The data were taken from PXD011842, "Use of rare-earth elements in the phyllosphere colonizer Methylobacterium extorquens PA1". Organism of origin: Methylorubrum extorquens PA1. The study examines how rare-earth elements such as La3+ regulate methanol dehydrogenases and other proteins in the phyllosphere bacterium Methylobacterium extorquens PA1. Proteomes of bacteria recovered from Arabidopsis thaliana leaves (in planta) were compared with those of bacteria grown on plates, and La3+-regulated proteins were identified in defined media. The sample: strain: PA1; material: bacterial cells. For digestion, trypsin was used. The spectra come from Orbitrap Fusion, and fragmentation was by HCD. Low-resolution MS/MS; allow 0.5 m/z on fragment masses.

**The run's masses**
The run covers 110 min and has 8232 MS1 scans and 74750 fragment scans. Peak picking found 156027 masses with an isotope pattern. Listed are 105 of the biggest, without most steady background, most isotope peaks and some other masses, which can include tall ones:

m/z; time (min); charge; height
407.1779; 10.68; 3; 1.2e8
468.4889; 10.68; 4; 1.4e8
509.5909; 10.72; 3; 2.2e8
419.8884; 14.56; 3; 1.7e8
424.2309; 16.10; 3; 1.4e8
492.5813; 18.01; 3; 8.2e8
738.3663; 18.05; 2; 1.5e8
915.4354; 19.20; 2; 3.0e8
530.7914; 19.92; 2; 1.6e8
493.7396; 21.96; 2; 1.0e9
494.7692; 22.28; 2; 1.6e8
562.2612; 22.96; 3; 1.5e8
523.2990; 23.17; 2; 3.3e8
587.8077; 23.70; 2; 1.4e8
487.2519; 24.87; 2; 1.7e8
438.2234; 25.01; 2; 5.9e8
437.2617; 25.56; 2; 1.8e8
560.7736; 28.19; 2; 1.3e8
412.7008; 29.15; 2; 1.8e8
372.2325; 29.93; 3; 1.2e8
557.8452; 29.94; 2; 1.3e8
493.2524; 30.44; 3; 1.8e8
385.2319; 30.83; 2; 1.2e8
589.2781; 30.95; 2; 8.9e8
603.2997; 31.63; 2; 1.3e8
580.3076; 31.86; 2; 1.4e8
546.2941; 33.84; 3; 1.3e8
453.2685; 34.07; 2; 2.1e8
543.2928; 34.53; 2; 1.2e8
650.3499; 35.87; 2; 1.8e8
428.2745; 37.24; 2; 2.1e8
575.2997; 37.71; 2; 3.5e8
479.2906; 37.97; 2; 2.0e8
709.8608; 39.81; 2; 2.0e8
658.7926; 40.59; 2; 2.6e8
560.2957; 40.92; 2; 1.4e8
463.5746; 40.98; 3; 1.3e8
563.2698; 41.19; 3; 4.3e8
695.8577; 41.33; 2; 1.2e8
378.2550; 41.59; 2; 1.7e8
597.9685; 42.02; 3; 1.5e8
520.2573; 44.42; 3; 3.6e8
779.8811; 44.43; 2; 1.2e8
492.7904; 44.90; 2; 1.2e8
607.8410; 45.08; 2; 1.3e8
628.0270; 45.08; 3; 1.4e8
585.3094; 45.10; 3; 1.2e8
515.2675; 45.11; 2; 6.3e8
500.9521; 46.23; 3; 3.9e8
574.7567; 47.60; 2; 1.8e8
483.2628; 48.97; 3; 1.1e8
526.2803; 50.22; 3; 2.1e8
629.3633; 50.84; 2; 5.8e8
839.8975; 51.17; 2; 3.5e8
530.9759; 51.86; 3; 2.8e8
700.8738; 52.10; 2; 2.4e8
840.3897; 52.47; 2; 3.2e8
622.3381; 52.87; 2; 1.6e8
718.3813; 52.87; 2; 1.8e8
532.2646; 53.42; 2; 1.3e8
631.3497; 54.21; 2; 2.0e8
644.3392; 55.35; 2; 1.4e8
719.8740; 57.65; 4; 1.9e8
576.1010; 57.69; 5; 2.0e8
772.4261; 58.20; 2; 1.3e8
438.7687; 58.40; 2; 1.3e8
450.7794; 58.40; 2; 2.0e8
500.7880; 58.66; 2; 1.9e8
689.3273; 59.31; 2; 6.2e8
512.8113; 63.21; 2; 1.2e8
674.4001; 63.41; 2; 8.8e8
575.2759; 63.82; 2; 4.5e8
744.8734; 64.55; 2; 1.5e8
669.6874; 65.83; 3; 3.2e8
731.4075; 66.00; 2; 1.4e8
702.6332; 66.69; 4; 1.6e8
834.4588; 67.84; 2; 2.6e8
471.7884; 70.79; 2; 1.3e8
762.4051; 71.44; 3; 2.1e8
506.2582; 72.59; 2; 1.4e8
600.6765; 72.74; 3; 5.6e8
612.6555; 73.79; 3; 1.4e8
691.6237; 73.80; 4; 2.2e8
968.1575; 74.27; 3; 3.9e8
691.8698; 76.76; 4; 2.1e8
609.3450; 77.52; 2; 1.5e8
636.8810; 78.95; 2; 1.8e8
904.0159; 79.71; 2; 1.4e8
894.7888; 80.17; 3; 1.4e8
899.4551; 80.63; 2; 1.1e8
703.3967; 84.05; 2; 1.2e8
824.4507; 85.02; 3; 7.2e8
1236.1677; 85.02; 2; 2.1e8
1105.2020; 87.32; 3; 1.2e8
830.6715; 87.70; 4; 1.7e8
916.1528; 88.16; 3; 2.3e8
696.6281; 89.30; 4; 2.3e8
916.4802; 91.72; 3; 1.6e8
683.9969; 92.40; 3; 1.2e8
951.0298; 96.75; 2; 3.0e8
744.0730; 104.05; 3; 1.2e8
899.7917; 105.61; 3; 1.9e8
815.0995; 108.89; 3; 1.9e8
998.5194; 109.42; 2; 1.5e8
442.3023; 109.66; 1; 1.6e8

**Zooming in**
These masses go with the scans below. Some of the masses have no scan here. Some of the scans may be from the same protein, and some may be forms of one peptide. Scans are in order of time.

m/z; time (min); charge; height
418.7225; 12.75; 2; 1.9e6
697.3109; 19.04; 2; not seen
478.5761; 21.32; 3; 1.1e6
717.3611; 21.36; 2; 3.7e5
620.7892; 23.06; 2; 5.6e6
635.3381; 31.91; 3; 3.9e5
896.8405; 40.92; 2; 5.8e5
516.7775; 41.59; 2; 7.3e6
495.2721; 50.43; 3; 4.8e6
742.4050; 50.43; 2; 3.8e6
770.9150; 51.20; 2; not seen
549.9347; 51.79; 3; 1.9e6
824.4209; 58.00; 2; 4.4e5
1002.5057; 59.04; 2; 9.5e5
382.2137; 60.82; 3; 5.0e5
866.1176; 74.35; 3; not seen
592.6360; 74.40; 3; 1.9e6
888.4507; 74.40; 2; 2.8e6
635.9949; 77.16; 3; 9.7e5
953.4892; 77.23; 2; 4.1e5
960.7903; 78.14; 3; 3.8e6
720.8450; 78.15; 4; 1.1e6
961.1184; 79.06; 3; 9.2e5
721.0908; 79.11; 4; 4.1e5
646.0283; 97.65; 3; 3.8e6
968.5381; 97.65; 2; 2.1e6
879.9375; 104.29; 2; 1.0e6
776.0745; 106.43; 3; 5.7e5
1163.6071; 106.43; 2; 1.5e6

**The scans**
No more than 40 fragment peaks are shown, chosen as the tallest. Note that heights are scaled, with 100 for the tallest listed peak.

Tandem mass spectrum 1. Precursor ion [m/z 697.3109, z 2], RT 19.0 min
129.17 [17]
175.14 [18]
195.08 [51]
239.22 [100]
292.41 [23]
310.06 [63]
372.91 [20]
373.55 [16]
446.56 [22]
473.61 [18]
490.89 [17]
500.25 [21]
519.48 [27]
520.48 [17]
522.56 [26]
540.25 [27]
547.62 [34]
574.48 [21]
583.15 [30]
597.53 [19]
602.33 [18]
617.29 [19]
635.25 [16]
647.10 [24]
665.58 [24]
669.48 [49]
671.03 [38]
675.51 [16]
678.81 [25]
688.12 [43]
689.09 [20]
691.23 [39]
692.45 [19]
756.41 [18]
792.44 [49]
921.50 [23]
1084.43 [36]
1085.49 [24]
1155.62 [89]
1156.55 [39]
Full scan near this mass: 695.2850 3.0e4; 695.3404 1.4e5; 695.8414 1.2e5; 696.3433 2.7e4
Interpretation: THAYETGDAAAMR
Reliability: almost certain, 99%
Peak identities: 175.14 y1, 239.22 b2, 292.41 b3-18, 310.06 b3, 519.48 y5, 574.48 a5, 602.33 b5, 617.29 y6-17, 647.10 y12^2, 688.12 precursor-18^2, 691.23 y7, 792.44 y8, 921.50 y9, 1084.43 y10, 1085.49 y10 13C, 1155.62 y11, 1156.55 y11 13C

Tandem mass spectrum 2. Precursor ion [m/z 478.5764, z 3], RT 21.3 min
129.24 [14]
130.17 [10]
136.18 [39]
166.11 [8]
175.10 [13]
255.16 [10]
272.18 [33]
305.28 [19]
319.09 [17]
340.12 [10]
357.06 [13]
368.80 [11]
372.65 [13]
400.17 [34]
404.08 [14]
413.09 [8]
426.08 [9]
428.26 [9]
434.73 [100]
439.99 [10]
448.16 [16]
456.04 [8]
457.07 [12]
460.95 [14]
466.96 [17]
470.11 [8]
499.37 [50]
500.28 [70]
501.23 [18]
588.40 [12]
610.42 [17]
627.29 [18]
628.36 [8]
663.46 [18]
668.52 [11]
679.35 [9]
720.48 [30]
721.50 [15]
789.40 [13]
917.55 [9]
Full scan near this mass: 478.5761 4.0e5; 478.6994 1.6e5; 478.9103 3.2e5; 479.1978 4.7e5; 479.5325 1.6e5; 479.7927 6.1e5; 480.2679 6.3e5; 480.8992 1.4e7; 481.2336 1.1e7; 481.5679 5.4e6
Interpretation: REVDYGSQVQPR
Reliability: almost certain, 99%
Peak identities: 129.24 a1, 136.18 imm. Y, 175.10 y1, 255.16 y2-17, 272.18 y2, 400.17 y3, 404.08 b7^2, 499.37 y4, 500.28 b4, 501.23 b4 13C, 610.42 y5-17, 627.29 y5, 628.36 y5 13C, 663.46 b5, 720.48 b6, 721.50 b6 13C, 789.40 b7-18

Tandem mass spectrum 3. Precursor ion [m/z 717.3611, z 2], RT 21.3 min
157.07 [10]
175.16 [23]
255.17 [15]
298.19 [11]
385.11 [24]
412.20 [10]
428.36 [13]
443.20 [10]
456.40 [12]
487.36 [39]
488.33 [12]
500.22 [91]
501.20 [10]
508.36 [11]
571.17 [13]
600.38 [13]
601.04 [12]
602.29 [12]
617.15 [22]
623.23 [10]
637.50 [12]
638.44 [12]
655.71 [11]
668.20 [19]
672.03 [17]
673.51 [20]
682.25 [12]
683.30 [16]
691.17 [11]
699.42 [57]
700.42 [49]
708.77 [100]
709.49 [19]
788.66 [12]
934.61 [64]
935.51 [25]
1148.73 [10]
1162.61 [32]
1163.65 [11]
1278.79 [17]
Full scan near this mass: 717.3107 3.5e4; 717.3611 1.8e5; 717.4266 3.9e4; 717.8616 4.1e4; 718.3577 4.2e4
Interpretation: REVDYGSQVQPR
Reliability: almost certain, 99%
Peak identities: 157.07 y1-18, 175.16 y1, 255.17 y2-17, 385.11 b3, 500.22 b4, 501.20 b4 13C, 708.77 precursor-18^2, 934.61 y8, 1148.73 y10, 1162.61 b10, 1163.65 b10 13C

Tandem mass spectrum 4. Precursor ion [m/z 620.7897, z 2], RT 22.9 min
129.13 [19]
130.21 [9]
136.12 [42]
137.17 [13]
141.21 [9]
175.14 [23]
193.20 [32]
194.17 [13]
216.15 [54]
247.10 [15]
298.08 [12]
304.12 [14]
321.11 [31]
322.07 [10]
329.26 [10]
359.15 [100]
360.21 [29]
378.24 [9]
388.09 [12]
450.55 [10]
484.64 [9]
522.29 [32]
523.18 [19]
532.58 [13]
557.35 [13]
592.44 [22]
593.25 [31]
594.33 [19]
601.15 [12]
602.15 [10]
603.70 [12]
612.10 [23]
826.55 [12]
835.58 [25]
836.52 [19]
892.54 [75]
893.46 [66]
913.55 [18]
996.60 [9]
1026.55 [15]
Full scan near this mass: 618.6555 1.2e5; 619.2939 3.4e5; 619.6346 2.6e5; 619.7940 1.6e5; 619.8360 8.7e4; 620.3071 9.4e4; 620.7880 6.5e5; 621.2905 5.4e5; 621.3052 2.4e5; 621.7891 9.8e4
Interpretation: GAGYGGGQAYPSR
Reliability: almost certain, 99%
Peak identities: 129.13 b2, 136.12 imm. Y, 175.14 y1, 321.11 a4, 359.15 y3, 360.21 y3 13C, 378.24 a5, 388.09 b5-18, 522.29 y4, 592.44 y12^2, 593.25 y5, 612.10 precursor-18^2, 835.58 y8, 892.54 y9

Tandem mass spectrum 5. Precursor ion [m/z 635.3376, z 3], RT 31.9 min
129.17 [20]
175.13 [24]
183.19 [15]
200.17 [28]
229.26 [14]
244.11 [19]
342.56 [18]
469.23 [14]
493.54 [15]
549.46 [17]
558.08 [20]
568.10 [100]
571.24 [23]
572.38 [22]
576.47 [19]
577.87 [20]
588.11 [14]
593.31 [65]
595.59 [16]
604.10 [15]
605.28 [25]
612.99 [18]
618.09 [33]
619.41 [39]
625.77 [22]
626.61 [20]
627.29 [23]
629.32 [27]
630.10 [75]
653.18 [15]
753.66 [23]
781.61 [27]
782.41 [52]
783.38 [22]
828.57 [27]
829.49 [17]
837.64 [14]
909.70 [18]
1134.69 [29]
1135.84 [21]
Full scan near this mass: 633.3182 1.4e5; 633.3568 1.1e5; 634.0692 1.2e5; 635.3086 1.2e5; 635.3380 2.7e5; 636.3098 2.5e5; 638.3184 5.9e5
Interpretation: AAAQGGGSGIPTGPVGRPEPK
Reliability: highly likely, 90%
Peak identities: 129.17 y1-18, 244.11 y2, 568.10 y11^2, 588.11 y19^3, 653.18 y13^2, 753.66 y16^2, 782.41 y7, 783.38 y7 13C, 1134.69 y11, 1135.84 y11 13C

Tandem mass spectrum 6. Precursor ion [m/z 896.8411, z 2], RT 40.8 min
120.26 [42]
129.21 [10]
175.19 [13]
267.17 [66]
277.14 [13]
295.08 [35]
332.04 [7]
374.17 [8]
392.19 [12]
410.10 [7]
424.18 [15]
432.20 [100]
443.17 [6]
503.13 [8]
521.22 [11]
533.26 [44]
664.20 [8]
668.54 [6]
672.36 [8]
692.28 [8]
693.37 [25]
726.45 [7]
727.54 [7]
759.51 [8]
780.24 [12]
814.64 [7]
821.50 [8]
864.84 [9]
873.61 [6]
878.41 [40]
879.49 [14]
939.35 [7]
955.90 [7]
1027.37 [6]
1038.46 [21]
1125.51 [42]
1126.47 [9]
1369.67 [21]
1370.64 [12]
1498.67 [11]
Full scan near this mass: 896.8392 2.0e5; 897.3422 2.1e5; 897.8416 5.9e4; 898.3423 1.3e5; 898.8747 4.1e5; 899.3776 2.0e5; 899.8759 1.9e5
Interpretation: FFEDESC(cam)GQC(cam)TPC(cam)R
Reliability: almost certain, 99%
Peak identities: 175.19 y1, 267.17 a2, 277.14 b2-18, 295.08 b2, 424.18 b3, 432.20 y3, 521.22 b4-18, 533.26 y4, 668.54 b5, 693.37 y5, 727.54 a6, 814.64 y13-18^2, 821.50 y6, 878.41 y7, 879.49 y7 13C, 1038.46 y8, 1125.51 y9, 1126.47 y9 13C, 1369.67 y11, 1370.64 y11 13C, 1498.67 y12

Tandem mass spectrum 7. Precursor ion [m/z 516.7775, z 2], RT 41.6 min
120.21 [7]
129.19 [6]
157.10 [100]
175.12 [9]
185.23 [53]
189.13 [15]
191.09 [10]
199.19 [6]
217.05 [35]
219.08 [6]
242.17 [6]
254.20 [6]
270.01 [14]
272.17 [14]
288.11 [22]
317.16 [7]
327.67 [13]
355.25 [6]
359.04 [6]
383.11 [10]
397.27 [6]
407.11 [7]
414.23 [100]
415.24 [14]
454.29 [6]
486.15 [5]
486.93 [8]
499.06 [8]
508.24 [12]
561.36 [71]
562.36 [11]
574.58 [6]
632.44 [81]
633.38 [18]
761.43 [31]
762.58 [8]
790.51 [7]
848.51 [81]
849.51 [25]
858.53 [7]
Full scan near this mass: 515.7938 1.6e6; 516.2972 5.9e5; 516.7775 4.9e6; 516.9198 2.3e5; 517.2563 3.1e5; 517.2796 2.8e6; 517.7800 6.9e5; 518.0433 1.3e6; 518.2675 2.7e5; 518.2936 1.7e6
Interpretation: ALSEAFPAAR
Reliability: almost certain, 99%
Peak identities: 120.21 imm. F, 157.10 a2 or y1-18, 175.12 y1, 185.23 b2, 254.20 b3-18, 272.17 b3, 317.16 y3, 383.11 b4-18, 397.27 y4-17, 414.23 y4, 415.24 y4 13C, 454.29 b5-18, 561.36 y5, 562.36 y5 13C, 632.44 y6, 633.38 y6 13C, 761.43 y7, 762.58 y7 13C, 848.51 y8, 849.51 y8 13C, 858.53 b9

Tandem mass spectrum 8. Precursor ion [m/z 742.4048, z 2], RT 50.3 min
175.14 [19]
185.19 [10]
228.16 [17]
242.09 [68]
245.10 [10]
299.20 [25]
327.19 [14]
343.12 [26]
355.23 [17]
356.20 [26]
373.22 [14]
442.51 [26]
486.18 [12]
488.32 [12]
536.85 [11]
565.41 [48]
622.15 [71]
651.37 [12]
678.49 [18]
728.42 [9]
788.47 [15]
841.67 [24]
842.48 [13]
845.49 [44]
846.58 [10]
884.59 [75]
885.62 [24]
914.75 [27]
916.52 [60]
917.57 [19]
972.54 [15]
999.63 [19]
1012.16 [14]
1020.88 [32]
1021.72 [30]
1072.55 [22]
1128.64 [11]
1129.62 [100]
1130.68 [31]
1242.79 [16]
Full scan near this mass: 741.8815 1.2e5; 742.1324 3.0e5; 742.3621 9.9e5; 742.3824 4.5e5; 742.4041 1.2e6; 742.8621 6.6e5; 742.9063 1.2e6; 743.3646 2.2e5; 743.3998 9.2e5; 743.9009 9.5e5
Interpretation: GAIIGGVAGHYLAER
Reliability: almost certain, 99%
Peak identities: 175.14 y1, 242.09 b3, 327.19 a4, 355.23 b4, 488.32 y4, 536.85 y10^2, 565.41 y11^2, 622.15 y12^2, 651.37 y5, 678.49 y13^2 or b9-18, 788.47 y6, 845.49 y7, 846.58 y7 13C, 916.52 y8, 917.57 y8 13C, 1072.55 y10, 1129.62 y11, 1130.68 y11 13C, 1242.79 y12

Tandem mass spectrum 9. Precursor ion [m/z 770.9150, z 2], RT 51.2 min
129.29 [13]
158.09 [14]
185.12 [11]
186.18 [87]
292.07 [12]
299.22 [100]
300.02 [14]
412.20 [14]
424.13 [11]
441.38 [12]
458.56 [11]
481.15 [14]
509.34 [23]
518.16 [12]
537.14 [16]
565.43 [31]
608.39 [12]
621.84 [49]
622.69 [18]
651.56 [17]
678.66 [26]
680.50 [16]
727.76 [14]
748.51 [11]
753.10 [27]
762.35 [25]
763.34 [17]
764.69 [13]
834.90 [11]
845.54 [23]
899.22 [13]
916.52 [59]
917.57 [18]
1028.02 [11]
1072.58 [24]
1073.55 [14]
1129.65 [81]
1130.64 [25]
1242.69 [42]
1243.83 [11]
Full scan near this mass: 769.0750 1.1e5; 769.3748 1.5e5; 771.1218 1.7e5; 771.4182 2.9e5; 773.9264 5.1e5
Relative to scan 8, this peptide measures about 57.02 Da heavier. Shared peaks include scan 8's y7, y8, y10, y10^2, y11, y11^2, y12 and y12^2. Shifted by that mass: scan 8's b3 to 299.22, b4 to 412.20.
Interpretation: (cam)-GAIIGGVAGHYLAER
Reliability: more likely than not, 65%
Peak identities: 158.09 a2 or y1-17, 186.18 b2, 299.22 b3, 412.20 b4, 441.38 a5, 509.34 b6-17, 537.14 y10^2, 565.43 y11^2, 621.84 y12^2, 651.56 y5, 678.66 y13^2, 845.54 y7, 916.52 y8, 917.57 y8 13C, 1072.58 y10, 1073.55 y10 13C, 1129.65 y11, 1130.64 y11 13C, 1242.69 y12, 1243.83 y12 13C

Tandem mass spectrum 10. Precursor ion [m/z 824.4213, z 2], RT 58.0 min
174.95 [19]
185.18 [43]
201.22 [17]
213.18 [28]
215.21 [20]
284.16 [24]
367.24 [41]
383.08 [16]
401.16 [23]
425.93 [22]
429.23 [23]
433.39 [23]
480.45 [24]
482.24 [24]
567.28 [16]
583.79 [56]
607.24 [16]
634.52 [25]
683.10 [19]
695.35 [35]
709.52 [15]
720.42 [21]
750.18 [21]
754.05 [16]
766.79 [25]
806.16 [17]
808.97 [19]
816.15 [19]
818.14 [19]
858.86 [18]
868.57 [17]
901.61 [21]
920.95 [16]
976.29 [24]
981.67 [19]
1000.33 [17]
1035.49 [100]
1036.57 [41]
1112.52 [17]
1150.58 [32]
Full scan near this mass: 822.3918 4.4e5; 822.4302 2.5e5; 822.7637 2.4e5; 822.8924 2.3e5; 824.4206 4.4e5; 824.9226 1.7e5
Interpretation: LVATLDPATAYQDNR
Reliability: almost certain, 99%
Peak identities: 174.95 y1, 185.18 a2, 213.18 b2, 284.16 b3, 367.24 b4-18, 480.45 b5-18, 683.10 y12^2, 695.35 y5, 709.52 y13-18^2, 1035.49 y9, 1036.57 y9 13C, 1150.58 y10

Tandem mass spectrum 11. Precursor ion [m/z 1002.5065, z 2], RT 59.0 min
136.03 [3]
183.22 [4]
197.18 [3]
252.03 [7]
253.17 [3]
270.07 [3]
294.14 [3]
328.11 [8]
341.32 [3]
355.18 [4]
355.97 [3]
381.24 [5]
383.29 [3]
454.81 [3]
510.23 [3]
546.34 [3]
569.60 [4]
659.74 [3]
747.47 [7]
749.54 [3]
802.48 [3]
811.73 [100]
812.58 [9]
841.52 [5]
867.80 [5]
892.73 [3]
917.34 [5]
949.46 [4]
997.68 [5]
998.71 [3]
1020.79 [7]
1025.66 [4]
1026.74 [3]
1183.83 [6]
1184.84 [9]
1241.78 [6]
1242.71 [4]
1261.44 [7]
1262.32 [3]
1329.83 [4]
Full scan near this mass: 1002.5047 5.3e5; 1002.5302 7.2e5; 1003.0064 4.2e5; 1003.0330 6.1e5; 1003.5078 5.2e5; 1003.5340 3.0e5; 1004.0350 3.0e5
Interpretation: RIAPSATASAVGTPDDVAAYA
Reliability: more likely than not, 65%
Peak identities: 136.03 imm. Y, 270.07 b2, 341.32 b3, 1025.66 b11, 1026.74 b11 13C, 1183.83 b13

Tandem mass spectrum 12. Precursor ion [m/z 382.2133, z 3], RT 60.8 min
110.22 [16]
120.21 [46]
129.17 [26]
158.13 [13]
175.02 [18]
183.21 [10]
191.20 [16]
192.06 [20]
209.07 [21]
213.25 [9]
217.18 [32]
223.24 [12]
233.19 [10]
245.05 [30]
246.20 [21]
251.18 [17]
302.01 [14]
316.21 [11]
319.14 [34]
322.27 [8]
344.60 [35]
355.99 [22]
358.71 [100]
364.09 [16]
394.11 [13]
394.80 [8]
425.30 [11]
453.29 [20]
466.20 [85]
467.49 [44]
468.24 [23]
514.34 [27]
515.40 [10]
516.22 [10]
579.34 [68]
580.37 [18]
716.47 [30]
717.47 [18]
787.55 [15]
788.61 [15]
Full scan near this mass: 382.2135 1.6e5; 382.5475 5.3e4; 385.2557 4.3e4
Interpretation: LPFAHLFSGR
Reliability: almost certain, 99%
Peak identities: 110.22 imm. H, 120.21 imm. F, 158.13 y1-17, 175.02 y1, 183.21 a2, 319.14 y3, 344.60 y9^3, 358.71 y6^2, 394.11 y7^2, 466.20 y4, 467.49 y8^2, 516.22 y9^2, 579.34 y5, 580.37 y5 13C, 716.47 y6, 787.55 y7

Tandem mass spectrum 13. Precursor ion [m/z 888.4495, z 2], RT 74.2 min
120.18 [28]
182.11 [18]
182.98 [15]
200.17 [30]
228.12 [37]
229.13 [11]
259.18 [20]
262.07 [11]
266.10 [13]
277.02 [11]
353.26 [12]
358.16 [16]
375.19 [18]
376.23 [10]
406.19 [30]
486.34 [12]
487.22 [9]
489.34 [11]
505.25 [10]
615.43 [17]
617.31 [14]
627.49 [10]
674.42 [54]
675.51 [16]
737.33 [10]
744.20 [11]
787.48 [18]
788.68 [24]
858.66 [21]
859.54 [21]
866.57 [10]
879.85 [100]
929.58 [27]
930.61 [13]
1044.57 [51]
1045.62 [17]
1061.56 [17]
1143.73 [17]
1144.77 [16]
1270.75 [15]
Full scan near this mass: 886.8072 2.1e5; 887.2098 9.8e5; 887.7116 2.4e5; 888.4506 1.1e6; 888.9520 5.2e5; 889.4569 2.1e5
Interpretation: QVFEEVDAALGQNLSR
Reliability: almost certain, 99%
Peak identities: 120.18 imm. F, 200.17 a2, 228.12 b2, 262.07 y2, 358.16 b3-17, 375.19 b3 or y3, 486.34 b4-18, 489.34 y4, 615.43 b5-18, 617.31 y5, 674.42 y6, 675.51 y6 13C, 787.48 y7, 858.66 y8, 879.85 precursor-18^2, 929.58 y9, 930.61 y9 13C, 1044.57 y10, 1045.62 y10 13C, 1143.73 y11

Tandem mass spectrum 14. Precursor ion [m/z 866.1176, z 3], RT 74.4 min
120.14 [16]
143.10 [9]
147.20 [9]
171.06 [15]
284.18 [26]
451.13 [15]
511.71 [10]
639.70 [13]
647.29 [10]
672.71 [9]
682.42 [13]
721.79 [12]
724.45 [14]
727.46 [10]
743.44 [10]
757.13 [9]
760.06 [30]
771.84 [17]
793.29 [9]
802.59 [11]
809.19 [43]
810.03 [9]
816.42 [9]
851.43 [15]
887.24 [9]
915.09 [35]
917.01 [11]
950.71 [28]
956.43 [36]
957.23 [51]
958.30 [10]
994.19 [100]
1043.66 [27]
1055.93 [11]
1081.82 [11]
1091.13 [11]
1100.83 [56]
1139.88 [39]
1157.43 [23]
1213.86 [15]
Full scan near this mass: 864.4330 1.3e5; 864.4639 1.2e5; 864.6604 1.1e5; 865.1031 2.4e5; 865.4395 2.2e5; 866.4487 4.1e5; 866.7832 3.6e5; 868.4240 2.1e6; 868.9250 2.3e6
Interpretation: AVLLNVSAPFHC(cam)ALMAPAAEAMRR
Reliability: highly likely, 90%
Peak identities: 120.14 imm. F, 143.10 a2, 171.06 b2, 284.18 b3, 724.45 y13^2, 771.84 y21^3, 793.29 y14^2, 915.09 y16^2, 950.71 y17^2, 994.19 y18^2, 1043.66 y19^2, 1100.83 y20^2, 1157.43 y21^2, 1213.86 y22^2

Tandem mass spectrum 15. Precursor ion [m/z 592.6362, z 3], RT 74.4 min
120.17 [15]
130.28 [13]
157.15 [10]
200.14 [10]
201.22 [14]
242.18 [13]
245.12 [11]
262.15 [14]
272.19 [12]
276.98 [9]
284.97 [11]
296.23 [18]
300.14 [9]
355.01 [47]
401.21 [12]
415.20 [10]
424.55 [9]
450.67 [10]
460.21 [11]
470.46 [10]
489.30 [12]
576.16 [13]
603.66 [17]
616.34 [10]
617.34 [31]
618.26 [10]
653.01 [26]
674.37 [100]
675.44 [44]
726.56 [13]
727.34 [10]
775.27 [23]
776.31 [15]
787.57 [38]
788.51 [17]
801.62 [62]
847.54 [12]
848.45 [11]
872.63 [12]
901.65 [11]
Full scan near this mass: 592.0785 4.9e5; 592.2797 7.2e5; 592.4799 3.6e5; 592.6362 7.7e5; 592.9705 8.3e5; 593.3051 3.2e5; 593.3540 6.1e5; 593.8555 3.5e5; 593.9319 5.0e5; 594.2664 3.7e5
Same neutral mass as scan 13, at another charge and at about the same time. Shared peaks include scan 13's y2, y4, y5, y6 and y7.
Interpretation: QVFEEVDAALGQNLSR
Reliability: highly likely, 90%
Peak identities: 120.17 imm. F, 157.15 y1-18, 200.14 a2, 245.12 y2-17 or y4^2, 262.15 y2, 460.21 b8^2, 489.30 y4, 616.34 b5-17, 617.34 y5, 618.26 y5 13C, 674.37 y6, 675.44 y6 13C, 775.27 y14^2, 787.57 y7, 788.51 y7 13C, 801.62 b15^2, 847.54 b7

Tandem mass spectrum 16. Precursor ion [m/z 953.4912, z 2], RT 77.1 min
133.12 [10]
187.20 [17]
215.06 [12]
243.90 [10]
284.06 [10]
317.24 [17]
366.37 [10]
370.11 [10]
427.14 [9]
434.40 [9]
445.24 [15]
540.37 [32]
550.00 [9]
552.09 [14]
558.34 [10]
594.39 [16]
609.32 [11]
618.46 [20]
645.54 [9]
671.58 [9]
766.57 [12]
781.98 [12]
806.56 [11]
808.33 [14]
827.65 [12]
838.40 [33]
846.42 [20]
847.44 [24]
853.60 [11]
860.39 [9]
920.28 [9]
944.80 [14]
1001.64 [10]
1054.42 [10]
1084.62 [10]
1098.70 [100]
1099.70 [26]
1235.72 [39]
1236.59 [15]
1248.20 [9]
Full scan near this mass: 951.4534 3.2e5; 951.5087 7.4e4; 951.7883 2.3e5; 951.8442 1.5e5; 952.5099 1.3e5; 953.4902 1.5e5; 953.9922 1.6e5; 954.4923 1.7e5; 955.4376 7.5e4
Interpretation: DVETLIHPYTNLSTFR
Reliability: almost certain, 99%
Peak identities: 187.20 a2, 215.06 b2, 427.14 b4-18, 445.24 b4, 540.37 b5-18, 550.00 y9^2, 558.34 b5, 618.46 y10^2, 671.58 b6, 781.98 y13^2, 808.33 b7, 838.40 y7, 846.42 y14^2, 944.80 precursor-18^2, 1001.64 y8, 1098.70 y9, 1099.70 y9 13C, 1235.72 y10, 1236.59 y10 13C

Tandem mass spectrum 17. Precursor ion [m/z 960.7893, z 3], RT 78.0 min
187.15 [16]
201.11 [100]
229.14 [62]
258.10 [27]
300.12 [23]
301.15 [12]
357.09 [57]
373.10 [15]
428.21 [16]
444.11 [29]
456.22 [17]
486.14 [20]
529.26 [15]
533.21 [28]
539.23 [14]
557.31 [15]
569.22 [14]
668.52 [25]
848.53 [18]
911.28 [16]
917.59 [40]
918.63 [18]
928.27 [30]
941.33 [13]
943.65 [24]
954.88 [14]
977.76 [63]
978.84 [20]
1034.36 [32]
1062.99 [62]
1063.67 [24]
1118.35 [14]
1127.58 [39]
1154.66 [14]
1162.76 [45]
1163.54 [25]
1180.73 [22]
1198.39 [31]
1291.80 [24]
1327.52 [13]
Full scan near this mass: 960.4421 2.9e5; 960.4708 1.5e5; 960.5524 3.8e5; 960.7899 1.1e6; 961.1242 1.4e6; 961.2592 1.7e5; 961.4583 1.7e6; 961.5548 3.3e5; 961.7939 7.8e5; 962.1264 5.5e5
Interpretation: DIAGEAAEGLVC(cam)DVANDNGGGQVVLSGHR
Reliability: highly likely, 90%
Peak identities: 201.11 a2, 229.14 b2, 300.12 b3, 357.09 b4, 456.22 y4, 486.14 b5, 529.26 a6, 539.23 b6-18, 557.31 b6, 569.22 y5, 668.52 y6, 928.27 y18^2, 954.88 precursor-18^3, 977.76 y19^2, 1034.36 y20^2, 1062.99 y21^2, 1162.76 y23^2, 1180.73 y12, 1198.39 y24^2

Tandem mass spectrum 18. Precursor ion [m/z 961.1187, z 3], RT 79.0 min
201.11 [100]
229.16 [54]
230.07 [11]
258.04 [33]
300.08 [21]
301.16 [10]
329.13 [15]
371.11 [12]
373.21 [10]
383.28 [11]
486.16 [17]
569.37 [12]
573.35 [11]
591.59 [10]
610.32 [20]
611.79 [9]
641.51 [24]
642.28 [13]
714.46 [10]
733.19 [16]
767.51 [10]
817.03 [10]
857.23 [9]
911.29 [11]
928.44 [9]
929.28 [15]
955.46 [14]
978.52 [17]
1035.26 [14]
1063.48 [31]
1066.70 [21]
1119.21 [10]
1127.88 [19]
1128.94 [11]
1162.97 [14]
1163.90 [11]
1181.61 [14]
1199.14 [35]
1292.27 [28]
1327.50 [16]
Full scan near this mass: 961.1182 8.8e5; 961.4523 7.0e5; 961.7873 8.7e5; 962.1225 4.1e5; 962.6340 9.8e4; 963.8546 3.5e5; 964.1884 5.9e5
Relative to scan 17, this peptide measures about 0.99 Da heavier. Recurring here: scan 17's b2, b3, b5, y5, y21^2 and y23^2.
Interpretation: DIAGEAAEGLVC(cam)DVANDN(deam)GGGQVVLSGHR
Reliability: highly likely, 85%
Peak identities: 201.11 a2, 229.16 b2, 300.08 b3, 329.13 a4, 486.16 b5, 569.37 y5, 591.59 y12^2, 610.32 b7-18, 767.51 y7, 955.46 precursor-18^3, 1063.48 y21^2, 1066.70 y11, 1127.88 y22^2, 1162.97 y23^2, 1181.61 y12, 1327.50 y27^2

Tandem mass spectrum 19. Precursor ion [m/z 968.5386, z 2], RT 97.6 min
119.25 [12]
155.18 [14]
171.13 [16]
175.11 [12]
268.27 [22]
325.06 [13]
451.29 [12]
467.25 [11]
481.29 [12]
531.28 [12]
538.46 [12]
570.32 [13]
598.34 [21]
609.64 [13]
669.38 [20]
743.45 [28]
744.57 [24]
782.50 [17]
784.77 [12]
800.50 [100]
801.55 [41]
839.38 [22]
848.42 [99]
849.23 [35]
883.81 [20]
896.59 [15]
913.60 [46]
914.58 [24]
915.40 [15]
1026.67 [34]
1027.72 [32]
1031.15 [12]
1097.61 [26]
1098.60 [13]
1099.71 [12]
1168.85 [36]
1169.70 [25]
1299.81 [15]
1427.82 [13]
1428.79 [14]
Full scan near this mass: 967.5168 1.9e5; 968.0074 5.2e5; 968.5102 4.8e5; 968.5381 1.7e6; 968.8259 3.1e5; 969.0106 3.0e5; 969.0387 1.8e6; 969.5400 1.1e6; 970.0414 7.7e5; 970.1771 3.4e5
Interpretation: AVAPGIGAMAALIGPDLATAR
Reliability: almost certain, 99%
Peak identities: 171.13 b2, 175.11 y1, 481.29 a6, 531.28 y5, 538.46 a7, 743.45 y7, 782.50 y8-18, 800.50 y8, 801.55 y8 13C, 848.42 y18^2, 883.81 y19^2, 896.59 y9-17, 913.60 y9, 914.58 y9 13C, 1026.67 y10, 1097.61 y11, 1098.60 y11 13C, 1168.85 y12, 1169.70 y12 13C, 1299.81 y13, 1427.82 y15, 1428.79 y15 13C

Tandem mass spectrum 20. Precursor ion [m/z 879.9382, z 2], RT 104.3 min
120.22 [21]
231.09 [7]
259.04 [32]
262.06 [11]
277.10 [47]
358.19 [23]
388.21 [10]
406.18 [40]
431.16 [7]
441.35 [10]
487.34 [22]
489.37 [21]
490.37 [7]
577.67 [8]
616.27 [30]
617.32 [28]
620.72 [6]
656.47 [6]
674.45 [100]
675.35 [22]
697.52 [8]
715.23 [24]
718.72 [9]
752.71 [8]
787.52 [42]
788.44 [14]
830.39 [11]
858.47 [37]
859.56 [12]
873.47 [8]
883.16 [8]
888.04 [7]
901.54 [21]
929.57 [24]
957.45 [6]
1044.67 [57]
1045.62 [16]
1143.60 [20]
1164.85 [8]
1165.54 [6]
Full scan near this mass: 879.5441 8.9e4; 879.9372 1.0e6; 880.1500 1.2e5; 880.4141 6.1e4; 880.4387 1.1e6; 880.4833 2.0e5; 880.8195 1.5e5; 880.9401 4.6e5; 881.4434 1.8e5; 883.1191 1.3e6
Relative to scan 13, the neutral mass is about 17.02 Da lighter. The peaks in common include scan 13's y4, y5, y6, y7, y8, y9, y10 and y11.
Interpretation: (pyro)-QVFEEVDAALGQNLSR
Reliability: almost certain, 99%
Peak identities: 120.22 imm. F, 262.06 y2, 358.19 b3, 487.34 b4, 489.37 y4, 490.37 y4 13C, 616.27 b5, 617.32 y5, 656.47 y6-18, 674.45 y6, 675.35 y6 13C, 715.23 b6, 787.52 y7, 788.44 y7 13C, 830.39 b7, 858.47 y8, 859.56 y8 13C, 873.47 a8, 901.54 b8, 929.57 y9, 1044.67 y10, 1045.62 y10 13C, 1143.60 y11

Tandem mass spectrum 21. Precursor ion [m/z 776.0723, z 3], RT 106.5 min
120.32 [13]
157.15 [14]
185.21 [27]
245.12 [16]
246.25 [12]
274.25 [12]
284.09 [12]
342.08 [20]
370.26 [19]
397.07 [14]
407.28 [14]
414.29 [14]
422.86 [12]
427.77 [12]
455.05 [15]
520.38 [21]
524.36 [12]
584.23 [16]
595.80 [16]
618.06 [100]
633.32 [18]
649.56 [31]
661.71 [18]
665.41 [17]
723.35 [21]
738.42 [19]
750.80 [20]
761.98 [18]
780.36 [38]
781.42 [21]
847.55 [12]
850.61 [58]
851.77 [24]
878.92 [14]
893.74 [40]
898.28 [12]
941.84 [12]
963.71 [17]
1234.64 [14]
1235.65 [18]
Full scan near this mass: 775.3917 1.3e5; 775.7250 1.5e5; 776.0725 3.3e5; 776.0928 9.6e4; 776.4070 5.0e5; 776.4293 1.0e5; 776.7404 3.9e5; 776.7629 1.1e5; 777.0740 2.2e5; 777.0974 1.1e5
Interpretation: IAVC(cam)PPLVIEPDEIDTLFER
Reliability: highly likely, 90%
Peak identities: 157.15 y1-18 or a2, 185.21 b2, 595.80 b11^2, 618.06 y10^2, 665.41 y5, 780.36 y6, 781.42 y6 13C, 850.61 b8, 851.77 b8 13C, 893.74 y15^2, 963.71 b9, 1234.64 y10

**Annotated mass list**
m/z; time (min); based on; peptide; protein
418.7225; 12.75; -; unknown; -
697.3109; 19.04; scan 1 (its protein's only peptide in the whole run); THAYETGDAAAMR; xapA (rests on one peptide)
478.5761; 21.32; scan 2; REVDYGSQVQPR; 17 kDa surface antigen (A0A1S1P6P0)
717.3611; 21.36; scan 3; REVDYGSQVQPR; 17 kDa surface antigen (A0A1S1P6P0)
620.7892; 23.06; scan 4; GAGYGGGQAYPSR; 17 kDa surface antigen (A0A1S1P6P0)
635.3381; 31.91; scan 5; AAAQGGGSGIPTGPVGRPEPK; Oxidoreductase domain protein (B7KTE3)
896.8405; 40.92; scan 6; FFEDESC(cam)GQC(cam)TPC(cam)R; Tungsten-containing formate dehydrogenase beta subunit (Q8KTI8)
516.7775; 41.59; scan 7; ALSEAFPAAR; fabD
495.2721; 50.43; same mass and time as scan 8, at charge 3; GAIIGGVAGHYLAER; 17 kDa surface antigen (A0A1S1P6P0)
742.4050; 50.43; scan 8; GAIIGGVAGHYLAER; 17 kDa surface antigen (A0A1S1P6P0)
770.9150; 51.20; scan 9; (cam)-GAIIGGVAGHYLAER (uncertain); 17 kDa surface antigen (A0A1S1P6P0), if the peptide is right
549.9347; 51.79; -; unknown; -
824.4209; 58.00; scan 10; LVATLDPATAYQDNR; Oxidoreductase domain protein (B7KTE3)
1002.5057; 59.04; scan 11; RIAPSATASAVGTPDDVAAYA (uncertain); fabD, if the peptide is right
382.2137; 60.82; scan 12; LPFAHLFSGR; Aminotransferase class III-fold pyridoxal phosphate-dependent enzyme (A0AAX3W9N1)
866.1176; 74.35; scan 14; AVLLNVSAPFHC(cam)ALMAPAAEAMRR; fabD
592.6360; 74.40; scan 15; QVFEEVDAALGQNLSR; fabD
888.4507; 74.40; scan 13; QVFEEVDAALGQNLSR; fabD
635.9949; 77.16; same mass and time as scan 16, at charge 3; DVETLIHPYTNLSTFR; Aminotransferase class III-fold pyridoxal phosphate-dependent enzyme (A0AAX3W9N1)
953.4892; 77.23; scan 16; DVETLIHPYTNLSTFR; Aminotransferase class III-fold pyridoxal phosphate-dependent enzyme (A0AAX3W9N1)
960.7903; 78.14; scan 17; DIAGEAAEGLVC(cam)DVANDNGGGQVVLSGHR; fabD
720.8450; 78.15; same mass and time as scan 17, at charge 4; DIAGEAAEGLVC(cam)DVANDNGGGQVVLSGHR; fabD
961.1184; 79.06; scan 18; DIAGEAAEGLVC(cam)DVANDN(deam)GGGQVVLSGHR; fabD
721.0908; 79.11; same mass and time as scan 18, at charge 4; DIAGEAAEGLVC(cam)DVANDN(deam)GGGQVVLSGHR; fabD
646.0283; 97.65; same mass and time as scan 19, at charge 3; AVAPGIGAMAALIGPDLATAR; fabD
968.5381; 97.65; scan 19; AVAPGIGAMAALIGPDLATAR; fabD
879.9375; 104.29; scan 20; (pyro)-QVFEEVDAALGQNLSR; fabD
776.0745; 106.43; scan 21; IAVC(cam)PPLVIEPDEIDTLFER; Aminotransferase class III-fold pyridoxal phosphate-dependent enzyme (A0AAX3W9N1)
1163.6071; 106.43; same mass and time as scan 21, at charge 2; IAVC(cam)PPLVIEPDEIDTLFER; Aminotransferase class III-fold pyridoxal phosphate-dependent enzyme (A0AAX3W9N1)

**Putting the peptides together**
- Scans 2, 3, 4 and 8: 3 peptides of 17 kDa surface antigen (BK022_09020, A0A1S1P6P0, Methylorubrum extorquens). These scans cover residues 29-43 and 65-89 of its 93 residues. Scan 9 may belong here too.
- Scans 5 and 10: 2 peptides of Oxidoreductase domain protein (Mchl_4998, B7KTE3, Methylorubrum extorquens). These scans cover residues 28-48 and 314-328 of its 405 residues.
- Scans 7, 13, 14, 15, 17, 18, 19 and 20: 5 peptides of Malonyl CoA-acyl carrier protein transacylase (fabD, A0AAX3WK24, Methylorubrum extorquens). These scans cover residues 20-45, 127-176 and 194-217 of its 310 residues. Scan 11 may belong here too.
- Scans 12, 16 and 21: 3 peptides of Aminotransferase class III-fold pyridoxal phosphate-dependent enzyme (KEC54_16230, A0AAX3W9N1, Methylorubrum extorquens). These scans cover residues 9-24, 77-86 and 421-440 of its 463 residues.